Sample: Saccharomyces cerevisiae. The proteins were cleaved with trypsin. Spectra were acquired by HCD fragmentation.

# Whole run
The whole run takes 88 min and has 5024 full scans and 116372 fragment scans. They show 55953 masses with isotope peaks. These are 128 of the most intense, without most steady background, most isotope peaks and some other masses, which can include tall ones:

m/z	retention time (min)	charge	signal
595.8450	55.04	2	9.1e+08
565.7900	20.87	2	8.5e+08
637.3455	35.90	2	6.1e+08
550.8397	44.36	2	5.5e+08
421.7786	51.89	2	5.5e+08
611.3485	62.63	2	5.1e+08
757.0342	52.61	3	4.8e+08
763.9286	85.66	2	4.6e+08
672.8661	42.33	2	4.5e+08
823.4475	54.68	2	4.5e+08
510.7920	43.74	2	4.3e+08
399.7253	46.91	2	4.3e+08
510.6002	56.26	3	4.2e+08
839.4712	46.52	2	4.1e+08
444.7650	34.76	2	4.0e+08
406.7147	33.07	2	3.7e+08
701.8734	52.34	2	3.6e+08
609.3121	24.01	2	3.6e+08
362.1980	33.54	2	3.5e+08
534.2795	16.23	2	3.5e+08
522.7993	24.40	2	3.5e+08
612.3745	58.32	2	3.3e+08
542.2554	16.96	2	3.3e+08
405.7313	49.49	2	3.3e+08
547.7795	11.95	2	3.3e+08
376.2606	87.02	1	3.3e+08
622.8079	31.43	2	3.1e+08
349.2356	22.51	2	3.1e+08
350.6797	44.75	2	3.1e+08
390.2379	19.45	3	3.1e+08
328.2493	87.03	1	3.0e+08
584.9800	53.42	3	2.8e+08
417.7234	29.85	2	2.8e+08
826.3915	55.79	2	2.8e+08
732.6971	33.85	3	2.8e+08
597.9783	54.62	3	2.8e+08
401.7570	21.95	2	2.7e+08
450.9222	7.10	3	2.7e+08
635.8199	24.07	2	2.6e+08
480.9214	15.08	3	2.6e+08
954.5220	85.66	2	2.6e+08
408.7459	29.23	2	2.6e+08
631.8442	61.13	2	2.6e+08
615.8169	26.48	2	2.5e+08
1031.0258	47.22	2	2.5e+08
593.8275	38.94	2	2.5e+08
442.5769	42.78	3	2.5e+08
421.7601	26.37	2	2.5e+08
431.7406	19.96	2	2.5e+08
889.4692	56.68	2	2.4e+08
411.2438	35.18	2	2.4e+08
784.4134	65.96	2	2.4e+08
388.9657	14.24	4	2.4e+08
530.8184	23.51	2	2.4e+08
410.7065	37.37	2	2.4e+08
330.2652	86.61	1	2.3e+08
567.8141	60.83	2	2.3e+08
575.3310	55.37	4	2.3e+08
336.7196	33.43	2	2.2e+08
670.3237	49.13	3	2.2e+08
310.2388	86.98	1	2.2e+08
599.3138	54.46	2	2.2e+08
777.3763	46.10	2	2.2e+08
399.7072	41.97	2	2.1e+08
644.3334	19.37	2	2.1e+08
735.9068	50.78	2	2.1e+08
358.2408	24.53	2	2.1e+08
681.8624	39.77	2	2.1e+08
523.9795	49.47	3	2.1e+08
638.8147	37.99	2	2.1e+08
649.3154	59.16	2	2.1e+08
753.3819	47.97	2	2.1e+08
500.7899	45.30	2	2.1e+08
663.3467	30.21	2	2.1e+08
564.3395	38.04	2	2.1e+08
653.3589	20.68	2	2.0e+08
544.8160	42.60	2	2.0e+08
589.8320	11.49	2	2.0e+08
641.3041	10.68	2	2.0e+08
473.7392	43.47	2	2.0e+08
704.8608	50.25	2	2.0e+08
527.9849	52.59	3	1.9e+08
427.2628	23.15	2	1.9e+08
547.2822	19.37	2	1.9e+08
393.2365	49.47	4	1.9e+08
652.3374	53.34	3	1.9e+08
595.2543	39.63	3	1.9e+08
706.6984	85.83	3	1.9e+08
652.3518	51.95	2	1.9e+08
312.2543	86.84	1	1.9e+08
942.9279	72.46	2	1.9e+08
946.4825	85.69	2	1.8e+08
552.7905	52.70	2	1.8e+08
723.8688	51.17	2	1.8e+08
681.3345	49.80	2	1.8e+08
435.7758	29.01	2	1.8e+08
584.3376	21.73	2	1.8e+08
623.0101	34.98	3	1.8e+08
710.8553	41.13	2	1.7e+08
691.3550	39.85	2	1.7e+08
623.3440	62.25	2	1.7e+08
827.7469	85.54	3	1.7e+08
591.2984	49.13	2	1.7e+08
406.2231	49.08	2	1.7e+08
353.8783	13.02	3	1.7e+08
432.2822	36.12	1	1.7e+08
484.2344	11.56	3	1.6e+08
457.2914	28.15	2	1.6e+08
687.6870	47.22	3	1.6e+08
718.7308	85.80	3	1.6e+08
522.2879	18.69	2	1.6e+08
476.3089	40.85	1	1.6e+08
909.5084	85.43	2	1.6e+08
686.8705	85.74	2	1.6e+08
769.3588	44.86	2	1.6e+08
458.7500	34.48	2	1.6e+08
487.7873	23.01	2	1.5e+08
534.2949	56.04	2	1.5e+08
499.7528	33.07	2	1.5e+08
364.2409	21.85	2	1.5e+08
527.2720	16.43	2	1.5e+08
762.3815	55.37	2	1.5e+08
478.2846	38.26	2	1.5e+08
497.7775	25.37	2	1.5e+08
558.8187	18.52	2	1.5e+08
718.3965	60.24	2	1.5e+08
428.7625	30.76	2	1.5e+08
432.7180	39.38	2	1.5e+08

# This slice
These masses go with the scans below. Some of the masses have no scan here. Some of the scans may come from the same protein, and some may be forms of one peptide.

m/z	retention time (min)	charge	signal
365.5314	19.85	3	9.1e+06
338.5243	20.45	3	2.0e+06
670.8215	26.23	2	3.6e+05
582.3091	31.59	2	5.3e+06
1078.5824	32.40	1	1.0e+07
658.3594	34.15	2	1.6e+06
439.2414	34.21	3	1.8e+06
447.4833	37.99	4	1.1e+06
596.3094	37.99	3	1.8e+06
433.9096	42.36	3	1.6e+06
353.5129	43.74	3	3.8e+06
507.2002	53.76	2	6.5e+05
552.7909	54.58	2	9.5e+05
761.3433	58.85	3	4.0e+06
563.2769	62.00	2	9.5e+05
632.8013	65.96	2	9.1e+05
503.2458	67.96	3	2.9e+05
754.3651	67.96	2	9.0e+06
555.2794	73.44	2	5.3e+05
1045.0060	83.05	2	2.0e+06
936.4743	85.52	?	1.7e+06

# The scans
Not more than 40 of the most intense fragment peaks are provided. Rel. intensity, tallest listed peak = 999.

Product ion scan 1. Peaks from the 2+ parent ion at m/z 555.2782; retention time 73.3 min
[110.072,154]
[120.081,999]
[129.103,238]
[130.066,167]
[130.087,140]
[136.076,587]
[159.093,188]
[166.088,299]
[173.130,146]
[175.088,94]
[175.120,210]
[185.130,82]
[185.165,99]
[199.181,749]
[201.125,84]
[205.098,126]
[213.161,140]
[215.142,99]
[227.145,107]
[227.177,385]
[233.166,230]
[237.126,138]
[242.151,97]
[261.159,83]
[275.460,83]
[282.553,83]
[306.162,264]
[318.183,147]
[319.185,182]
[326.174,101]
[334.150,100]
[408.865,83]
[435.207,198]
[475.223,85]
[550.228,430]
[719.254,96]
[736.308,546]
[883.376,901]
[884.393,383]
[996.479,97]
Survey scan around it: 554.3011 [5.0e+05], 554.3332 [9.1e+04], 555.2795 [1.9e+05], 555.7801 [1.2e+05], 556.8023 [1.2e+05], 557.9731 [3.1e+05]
Labelled peaks: 175.120 y1 +R; 306.162 y2 +M; 435.207 y3 +E; 550.228 y4 +D; 736.308 y5 +W; 883.376 y6 +F; 996.479 y7 +L; 227.177 b2 +LL; 199.181 a2; 233.166 int LF-28; 261.159 int LF; 120.081 immonium F; 159.093 immonium W
Likeliest peptide: LLFWDEMR
Confidence: firm

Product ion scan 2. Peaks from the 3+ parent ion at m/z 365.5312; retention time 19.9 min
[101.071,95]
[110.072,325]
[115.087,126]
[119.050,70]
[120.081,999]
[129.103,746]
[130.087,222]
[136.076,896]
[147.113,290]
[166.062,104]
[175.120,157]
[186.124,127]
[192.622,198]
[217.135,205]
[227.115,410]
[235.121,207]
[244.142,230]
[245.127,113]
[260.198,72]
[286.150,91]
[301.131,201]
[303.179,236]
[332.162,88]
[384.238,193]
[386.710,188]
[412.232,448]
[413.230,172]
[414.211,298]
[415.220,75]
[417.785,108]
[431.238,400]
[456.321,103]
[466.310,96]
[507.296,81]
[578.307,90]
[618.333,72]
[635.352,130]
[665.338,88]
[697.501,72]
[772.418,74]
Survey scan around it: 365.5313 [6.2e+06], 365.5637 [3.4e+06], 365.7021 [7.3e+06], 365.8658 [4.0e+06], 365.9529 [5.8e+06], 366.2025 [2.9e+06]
Labelled peaks: 175.120 y1 +R; 303.179 y2 +Q; 431.238 y3 +Q; 578.307 y4 +F; 665.338 y5 +S; 186.124 b2 +GK; 286.150 y2-17; 413.230 y3-18; 414.211 y3-17; 412.232 b4-18; 332.162 int PFS; 101.071 immonium Q; 120.081 immonium F
Likeliest peptide: GKPFSFQQR
Confidence: firm

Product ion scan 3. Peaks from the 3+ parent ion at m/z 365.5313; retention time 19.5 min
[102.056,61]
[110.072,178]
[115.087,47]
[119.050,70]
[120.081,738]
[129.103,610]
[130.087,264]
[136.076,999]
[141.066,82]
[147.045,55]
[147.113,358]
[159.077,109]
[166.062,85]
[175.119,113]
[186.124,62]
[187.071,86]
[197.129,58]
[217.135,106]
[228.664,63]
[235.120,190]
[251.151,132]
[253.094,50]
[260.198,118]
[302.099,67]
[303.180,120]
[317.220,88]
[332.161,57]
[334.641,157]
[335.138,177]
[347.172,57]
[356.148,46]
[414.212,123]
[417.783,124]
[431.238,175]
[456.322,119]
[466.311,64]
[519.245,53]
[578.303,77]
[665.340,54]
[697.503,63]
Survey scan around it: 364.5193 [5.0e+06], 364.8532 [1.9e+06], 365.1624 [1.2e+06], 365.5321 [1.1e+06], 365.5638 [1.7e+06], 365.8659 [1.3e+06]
Same precursor as scan 2 and at about the same time. Shared peaks include scan 2's b2, y1, y2, y3, y4 and y5.
Labelled peaks: 175.119 y1 +R; 303.180 y2 +Q; 431.238 y3 +Q; 578.303 y4 +F; 665.340 y5 +S; 186.124 b2 +GK; 414.212 y3-17; 332.161 int PFS; 120.081 immonium F
Likeliest peptide: GKPFSFQQR
Confidence: firm

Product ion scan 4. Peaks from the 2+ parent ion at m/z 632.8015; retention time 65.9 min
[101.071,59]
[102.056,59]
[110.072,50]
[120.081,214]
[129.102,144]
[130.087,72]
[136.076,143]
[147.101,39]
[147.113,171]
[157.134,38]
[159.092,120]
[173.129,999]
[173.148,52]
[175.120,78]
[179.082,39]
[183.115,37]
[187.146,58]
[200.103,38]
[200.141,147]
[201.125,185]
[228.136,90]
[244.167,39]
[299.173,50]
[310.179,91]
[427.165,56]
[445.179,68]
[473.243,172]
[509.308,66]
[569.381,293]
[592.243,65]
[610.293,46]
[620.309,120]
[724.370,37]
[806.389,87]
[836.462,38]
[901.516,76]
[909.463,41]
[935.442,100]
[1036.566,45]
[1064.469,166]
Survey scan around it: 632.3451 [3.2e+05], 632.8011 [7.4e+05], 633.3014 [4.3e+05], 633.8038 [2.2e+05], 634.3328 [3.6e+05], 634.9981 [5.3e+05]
Labelled peaks: 147.113 y1 +K; 310.179 y2 +Y; 473.243 y3 +Y; 620.309 y4 +F; 806.389 y5 +W; 935.442 y6 +E; 1064.469 y7 +E; 201.125 b2 +SI; 129.102 y1-18; 130.087 y1-17; 183.115 b2-18; 173.129 a2; 592.243 int EEWF; 102.056 immonium E; 120.081 immonium F; 136.076 immonium Y; 159.092 immonium W
Likeliest peptide: SIEEWFYYK
Confidence: firm

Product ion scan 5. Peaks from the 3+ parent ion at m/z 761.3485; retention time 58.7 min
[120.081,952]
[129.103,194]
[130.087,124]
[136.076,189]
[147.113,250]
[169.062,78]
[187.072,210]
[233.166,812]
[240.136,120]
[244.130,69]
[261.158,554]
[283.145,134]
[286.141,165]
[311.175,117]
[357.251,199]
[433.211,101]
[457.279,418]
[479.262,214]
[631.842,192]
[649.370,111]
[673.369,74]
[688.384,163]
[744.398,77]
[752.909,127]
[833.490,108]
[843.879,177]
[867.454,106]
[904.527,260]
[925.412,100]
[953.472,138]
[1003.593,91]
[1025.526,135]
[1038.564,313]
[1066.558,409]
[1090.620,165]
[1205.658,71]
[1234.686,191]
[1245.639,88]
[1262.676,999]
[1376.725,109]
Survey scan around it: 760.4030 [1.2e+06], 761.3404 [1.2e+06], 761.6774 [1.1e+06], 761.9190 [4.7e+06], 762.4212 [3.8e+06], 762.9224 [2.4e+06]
Labelled peaks: no ion series assigned
Likeliest peptide: no confident match

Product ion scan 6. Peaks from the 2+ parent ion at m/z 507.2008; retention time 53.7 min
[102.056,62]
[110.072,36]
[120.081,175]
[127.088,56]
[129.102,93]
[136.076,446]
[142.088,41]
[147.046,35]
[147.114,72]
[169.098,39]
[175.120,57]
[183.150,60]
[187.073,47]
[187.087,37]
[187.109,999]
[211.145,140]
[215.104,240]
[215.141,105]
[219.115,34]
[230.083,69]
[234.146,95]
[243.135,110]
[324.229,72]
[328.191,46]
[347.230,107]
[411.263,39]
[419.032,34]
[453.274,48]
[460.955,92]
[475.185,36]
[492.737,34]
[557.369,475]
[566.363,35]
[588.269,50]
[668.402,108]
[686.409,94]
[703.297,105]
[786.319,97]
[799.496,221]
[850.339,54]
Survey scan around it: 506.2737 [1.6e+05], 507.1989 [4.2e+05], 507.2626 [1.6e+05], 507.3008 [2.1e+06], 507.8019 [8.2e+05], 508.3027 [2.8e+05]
Labelled peaks: 475.185 y4; 588.269 y5 +L; 703.297 y6 +D; 850.339 y7 +M[Oxidation]; 120.081 immonium F; 136.076 immonium Y
Likeliest peptide: YM[Oxidation]DLFTEG with a sodium ion in place of a proton (+21.982 Da); the site is not settled
Confidence: tentative

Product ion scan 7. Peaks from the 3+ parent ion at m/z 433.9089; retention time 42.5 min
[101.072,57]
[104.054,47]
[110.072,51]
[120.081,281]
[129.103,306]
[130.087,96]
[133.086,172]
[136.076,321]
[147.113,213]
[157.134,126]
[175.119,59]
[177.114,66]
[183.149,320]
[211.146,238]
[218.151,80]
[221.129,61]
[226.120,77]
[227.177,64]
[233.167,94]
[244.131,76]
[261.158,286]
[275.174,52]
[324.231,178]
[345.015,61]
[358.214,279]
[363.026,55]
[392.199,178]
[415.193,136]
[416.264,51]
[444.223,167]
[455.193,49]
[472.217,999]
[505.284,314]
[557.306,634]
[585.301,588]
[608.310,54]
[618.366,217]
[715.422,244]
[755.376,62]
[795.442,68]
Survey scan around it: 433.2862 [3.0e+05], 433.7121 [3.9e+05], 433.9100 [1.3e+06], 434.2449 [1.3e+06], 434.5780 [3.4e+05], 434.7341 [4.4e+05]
Labelled peaks: 147.113 y1 +K; 261.158 y2 +N; 392.199 y3 +M; 505.284 y4 +L; 618.366 y5 +L; 715.422 y6 +P; 358.214 y6^2; 415.193 b3 +REE; 472.217 b4 +G; 585.301 b5 +I; 795.442 b7 +PL; 129.103 y1-18; 130.087 y1-17; 244.131 y2-17; 455.193 b4-17; 444.223 a4; 557.306 a5; 183.149 int IP-28; 211.146 int IP; 227.177 int LL; 324.231 int IPL; 104.054 immonium M
Likeliest peptide: REEGIPLLMNK
Confidence: firm

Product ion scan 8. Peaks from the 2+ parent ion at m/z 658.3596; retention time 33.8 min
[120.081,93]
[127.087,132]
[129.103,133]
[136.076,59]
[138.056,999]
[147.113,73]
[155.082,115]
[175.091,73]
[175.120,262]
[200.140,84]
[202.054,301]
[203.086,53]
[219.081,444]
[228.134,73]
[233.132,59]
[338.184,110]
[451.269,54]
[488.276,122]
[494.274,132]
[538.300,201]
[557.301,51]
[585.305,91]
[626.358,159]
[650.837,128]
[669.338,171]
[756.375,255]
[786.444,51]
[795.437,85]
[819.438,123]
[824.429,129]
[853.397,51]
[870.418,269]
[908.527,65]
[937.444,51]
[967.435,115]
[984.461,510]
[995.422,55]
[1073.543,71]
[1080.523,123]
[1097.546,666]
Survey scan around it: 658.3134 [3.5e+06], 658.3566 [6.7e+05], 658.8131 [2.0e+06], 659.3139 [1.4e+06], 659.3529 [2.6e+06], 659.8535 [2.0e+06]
Against scan 7, this peptide measures about 16.00 Da heavier. Recurring here: scan 7's b5, b7 and y1.
Labelled peaks: 147.113 y1 +K; 451.269 y8^2; 585.305 b5; 795.437 b7 +PL; 908.527 b8 +L; 129.103 y1-18; 626.358 parent-64^2
Likeliest peptide: REEGIPLLM[Oxidation]NK
Confidence: good
Further peaks fit a co-eluting peptide: AM[Oxidation]LNNSMSLYR [z=2] - 175.120 y1; 219.081 b2; 338.184 y2; 538.300 y4; 756.375 y6; 870.418 y7; 984.461 y8; 1097.546 y9

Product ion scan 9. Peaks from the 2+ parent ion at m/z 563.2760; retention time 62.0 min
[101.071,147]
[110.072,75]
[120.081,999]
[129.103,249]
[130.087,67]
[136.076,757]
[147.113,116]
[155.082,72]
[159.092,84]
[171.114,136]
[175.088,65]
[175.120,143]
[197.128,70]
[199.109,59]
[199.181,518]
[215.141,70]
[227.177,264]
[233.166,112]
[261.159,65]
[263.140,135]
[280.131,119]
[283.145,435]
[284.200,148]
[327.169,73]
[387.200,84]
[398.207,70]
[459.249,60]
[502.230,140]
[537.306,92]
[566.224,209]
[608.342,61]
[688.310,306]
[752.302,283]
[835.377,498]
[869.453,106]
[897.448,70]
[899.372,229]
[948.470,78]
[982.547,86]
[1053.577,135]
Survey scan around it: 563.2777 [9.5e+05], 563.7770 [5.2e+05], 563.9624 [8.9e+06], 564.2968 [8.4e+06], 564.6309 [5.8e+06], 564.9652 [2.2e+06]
Relative to scan 1, this peptide measures about 16.00 Da heavier. Recurring here: that scan's b2 and y1. Shifted by that mass: that scan's y4 to 566.224, y5 to 752.302, y6 to 899.372.
Labelled peaks: 175.120 y1 +R; 566.224 y4 +DEM[Oxidation]; 752.302 y5 +W; 899.372 y6 +F; 227.177 b2 +LL; 387.200 y3-64; 502.230 y4-64; 688.310 y5-64; 835.377 y6-64; 199.181 a2; 120.081 immonium F; 159.092 immonium W
Likeliest peptide: LLFWDEM[Oxidation]R
Confidence: firm

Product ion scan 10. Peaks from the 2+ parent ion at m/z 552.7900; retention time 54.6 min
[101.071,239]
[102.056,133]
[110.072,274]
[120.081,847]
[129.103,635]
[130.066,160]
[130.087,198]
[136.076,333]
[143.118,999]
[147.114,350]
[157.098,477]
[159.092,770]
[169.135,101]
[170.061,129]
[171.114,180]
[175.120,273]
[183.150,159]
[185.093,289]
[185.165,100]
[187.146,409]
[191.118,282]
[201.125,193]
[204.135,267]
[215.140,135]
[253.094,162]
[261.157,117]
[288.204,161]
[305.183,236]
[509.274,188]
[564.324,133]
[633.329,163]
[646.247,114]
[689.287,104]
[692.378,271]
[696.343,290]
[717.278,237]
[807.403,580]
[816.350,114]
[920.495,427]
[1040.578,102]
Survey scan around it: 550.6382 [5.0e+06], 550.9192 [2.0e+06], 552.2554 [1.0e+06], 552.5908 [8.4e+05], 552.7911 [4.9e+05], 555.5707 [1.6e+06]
Labelled peaks: 175.120 y1 +R; 288.204 y2 +I; 692.378 y5 +QFE; 807.403 y6 +D; 920.495 y7 +L; 509.274 y8^2 +P; 185.093 b2 +SP; 157.098 a2; 101.071 immonium Q; 102.056 immonium E; 120.081 immonium F
Likeliest peptide: SPLDQFEIR
Confidence: firm

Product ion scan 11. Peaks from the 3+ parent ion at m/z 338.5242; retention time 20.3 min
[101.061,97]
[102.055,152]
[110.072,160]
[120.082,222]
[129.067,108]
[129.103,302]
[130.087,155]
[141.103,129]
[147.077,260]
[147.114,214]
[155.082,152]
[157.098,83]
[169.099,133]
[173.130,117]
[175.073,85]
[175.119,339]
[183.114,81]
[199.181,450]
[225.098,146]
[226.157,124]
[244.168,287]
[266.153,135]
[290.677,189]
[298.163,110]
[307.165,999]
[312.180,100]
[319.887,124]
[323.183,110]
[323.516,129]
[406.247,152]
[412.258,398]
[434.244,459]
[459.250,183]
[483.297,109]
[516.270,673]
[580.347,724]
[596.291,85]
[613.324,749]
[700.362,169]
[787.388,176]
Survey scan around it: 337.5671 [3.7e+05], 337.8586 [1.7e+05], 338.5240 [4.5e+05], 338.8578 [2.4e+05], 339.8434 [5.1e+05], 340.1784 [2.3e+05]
Labelled peaks: 175.119 y1 +R; 312.180 y2 +H; 459.250 y3 +F; 516.270 y4 +G; 613.324 y5 +P; 307.165 y5^2; 700.362 y6 +S; 787.388 y7 +S; 596.291 y5-17; 199.181 a2; 147.077 int SS-28; 155.082 int PG; 175.073 int SS; 110.072 immonium H; 120.082 immonium F
Likeliest peptide: LLSSPGFHR
Confidence: firm

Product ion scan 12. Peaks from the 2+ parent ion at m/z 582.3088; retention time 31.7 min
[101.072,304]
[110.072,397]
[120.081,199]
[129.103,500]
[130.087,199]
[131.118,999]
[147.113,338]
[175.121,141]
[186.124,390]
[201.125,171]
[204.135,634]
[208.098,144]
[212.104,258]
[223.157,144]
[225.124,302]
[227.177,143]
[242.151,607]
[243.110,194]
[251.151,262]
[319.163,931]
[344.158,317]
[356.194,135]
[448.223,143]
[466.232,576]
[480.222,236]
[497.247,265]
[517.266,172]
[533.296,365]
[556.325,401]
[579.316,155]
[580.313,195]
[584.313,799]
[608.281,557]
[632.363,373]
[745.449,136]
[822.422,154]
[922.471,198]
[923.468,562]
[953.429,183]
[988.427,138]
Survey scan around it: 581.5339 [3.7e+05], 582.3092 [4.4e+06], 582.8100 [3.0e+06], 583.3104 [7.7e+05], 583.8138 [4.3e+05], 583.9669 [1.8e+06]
Labelled peaks: 175.121 y1 +R; 580.313 y4 +EIY; 922.471 y7 +NDL; 242.151 b2 +QI; 356.194 b3 +N; 584.313 b5 +DL; 225.124 b2-17; 101.072 a1
Likeliest peptide: QINDLEIYR
Confidence: good

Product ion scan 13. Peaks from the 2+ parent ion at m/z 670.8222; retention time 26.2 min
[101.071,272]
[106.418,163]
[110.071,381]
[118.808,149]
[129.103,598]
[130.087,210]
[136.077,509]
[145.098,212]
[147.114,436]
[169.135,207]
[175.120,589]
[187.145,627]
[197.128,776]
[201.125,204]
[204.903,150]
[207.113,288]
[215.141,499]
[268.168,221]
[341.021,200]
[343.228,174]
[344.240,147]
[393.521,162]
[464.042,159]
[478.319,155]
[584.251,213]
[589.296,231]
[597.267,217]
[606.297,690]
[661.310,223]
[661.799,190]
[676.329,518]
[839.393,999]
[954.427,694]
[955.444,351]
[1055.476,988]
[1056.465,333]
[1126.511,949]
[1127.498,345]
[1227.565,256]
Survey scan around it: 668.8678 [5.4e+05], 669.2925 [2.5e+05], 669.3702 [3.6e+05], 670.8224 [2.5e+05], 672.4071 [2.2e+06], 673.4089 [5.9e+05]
Labelled peaks: 175.120 y1 +R; 589.296 y5; 676.329 y6 +S; 839.393 y7 +Y; 954.427 y8 +D; 1055.476 y9 +T; 1126.511 y10 +A; 1227.565 y11 +T; 215.141 b2 +LT; 197.128 b2-18; 268.168 b3-18; 187.145 a2; 136.077 immonium Y
Likeliest peptide: LTATDYSDEVAR
Confidence: firm

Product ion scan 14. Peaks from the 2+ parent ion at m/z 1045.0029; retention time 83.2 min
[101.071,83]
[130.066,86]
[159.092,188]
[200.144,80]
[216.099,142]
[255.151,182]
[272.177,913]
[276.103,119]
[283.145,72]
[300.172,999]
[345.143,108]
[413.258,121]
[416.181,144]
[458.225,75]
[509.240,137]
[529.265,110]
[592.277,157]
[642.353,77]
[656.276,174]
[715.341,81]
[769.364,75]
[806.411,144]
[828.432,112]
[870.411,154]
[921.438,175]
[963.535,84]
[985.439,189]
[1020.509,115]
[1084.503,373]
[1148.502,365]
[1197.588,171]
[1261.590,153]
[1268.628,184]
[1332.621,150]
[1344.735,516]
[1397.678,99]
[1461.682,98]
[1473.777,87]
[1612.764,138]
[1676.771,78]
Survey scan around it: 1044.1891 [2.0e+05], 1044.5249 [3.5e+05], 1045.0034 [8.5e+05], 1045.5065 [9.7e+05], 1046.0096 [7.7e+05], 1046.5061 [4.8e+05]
Labelled peaks: 509.240 y4; 656.276 y5 +M[Oxidation]; 769.364 y6 +I; 870.411 y7 +T; 985.439 y8 +D; 1148.502 y9 +Y; 1261.590 y10 +I; 1332.621 y11 +A; 1461.682 y12 +E; 1676.771 y14 +SQ; 300.172 b2 +WL; 413.258 b3 +I; 828.432 b7; 592.277 y5-64; 806.411 y7-64; 921.438 y8-64; 1084.503 y9-64; 1197.588 y10-64; 1268.628 y11-64; 1397.678 y12-64; 1612.764 y14-64; 272.177 a2; 216.099 int SQ; 345.143 int SQE; 416.181 int SQEA; 458.225 int ISQE; 101.071 immonium Q; 159.092 immonium W
Likeliest peptide: WLISQEAIYDTIM[Oxidation]NM[Oxidation]TK
Confidence: firm

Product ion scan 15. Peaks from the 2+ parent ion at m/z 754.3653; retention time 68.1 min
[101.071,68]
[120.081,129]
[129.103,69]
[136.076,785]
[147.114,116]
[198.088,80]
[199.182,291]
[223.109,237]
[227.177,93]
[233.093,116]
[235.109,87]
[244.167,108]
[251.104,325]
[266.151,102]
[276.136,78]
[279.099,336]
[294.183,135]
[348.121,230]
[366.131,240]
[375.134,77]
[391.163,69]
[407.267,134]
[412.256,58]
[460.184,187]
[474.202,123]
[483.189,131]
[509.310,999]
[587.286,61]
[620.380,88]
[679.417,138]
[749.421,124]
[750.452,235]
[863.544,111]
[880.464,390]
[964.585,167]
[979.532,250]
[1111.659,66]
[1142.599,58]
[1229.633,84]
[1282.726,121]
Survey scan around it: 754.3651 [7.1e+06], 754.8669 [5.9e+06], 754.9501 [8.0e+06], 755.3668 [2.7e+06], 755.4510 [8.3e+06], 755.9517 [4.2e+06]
Labelled peaks: 147.114 y1 +K; 294.183 y2 +F; 407.267 y3 +L; 620.380 y5 +NV; 749.421 y6 +E; 880.464 y7 +M; 979.532 y8 +V; 1142.599 y9 +Y; 1229.633 y10 +S; 279.099 b2 +YD; 366.131 b3 +S; 129.103 y1-18; 348.121 b3-18; 251.104 a2; 375.134 int MEN; 474.202 int VMEN; 120.081 immonium F; 136.076 immonium Y
Likeliest peptide: YDSYVMENVLFK
Confidence: firm

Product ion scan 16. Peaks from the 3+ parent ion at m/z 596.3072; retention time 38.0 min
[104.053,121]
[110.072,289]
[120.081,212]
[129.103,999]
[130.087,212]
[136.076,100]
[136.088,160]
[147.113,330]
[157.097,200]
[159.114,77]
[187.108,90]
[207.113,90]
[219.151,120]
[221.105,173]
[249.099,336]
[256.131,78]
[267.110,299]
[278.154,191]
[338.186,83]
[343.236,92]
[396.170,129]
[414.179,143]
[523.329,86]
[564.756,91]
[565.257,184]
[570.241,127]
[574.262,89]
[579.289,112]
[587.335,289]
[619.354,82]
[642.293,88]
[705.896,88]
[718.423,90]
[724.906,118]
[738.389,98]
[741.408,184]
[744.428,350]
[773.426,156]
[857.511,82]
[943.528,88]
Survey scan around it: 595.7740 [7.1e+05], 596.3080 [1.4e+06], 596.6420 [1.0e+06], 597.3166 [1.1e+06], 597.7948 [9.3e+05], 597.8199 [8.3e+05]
Labelled peaks: 147.113 y1 +K; 278.154 y2 +M; 619.354 y5 +DLI; 718.423 y6 +V; 267.110 b2 +EH; 414.179 b3 +F; 642.293 b5 +VE; 129.103 y1-18; 130.087 y1-17; 943.528 y8-18; 249.099 b2-18; 396.170 b3-18; 104.053 immonium M; 110.072 immonium H; 120.081 immonium F
Likeliest peptide: EHFVESPDKVDLIMK
Confidence: firm

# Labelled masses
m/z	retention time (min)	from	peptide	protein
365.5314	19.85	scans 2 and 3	GKPFSFQQR	PDH1
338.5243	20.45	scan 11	LLSSPGFHR	MRX7
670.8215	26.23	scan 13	LTATDYSDEVAR	PDH1
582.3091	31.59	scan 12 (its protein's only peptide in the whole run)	QINDLEIYR	SNT309 (rests on one peptide)
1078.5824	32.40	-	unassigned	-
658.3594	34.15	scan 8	REEGIPLLM[Oxidation]NK	PDH1
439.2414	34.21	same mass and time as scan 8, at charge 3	REEGIPLLM[Oxidation]NK	PDH1
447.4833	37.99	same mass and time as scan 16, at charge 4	EHFVESPDKVDLIMK	PDH1
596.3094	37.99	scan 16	EHFVESPDKVDLIMK	PDH1
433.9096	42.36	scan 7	REEGIPLLMNK	PDH1
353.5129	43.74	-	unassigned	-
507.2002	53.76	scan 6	YM[Oxidation]DLFTEG with a sodium ion in place of a proton (+21.982 Da); the site is not settled (uncertain)	PDH1, if the peptide is right
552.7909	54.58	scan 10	SPLDQFEIR	ATP6
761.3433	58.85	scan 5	unassigned	-
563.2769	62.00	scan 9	LLFWDEM[Oxidation]R	MRX7
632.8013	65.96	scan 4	SIEEWFYYK	MRX7
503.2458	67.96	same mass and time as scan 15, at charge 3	YDSYVMENVLFK	PDH1
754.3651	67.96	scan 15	YDSYVMENVLFK	PDH1
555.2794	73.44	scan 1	LLFWDEMR	MRX7
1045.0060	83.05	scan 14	WLISQEAIYDTIM[Oxidation]NM[Oxidation]TK	ATP6
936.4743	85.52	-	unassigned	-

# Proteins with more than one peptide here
- Scans 1, 4, 9 and 11: 3 peptides of MIOREX complex component 7 (MRX7, P53869). These scans cover residues 5-22 and 63-70 of its 86 residues.
- Scans 2, 3, 7, 8, 13, 15 and 16: 5 peptides of Probable 2-methylcitrate dehydratase (PDH1, Q12428). These scans cover residues 293-301, 304-315, 392-403, 463-473 and 480-494 of its 516 residues. Scan 6 may belong here too.
- Scans 10 and 14: 2 peptides of ATP synthase subunit a (ATP6, P00854). These scans cover residues 11-19 and 68-84 of its 259 residues.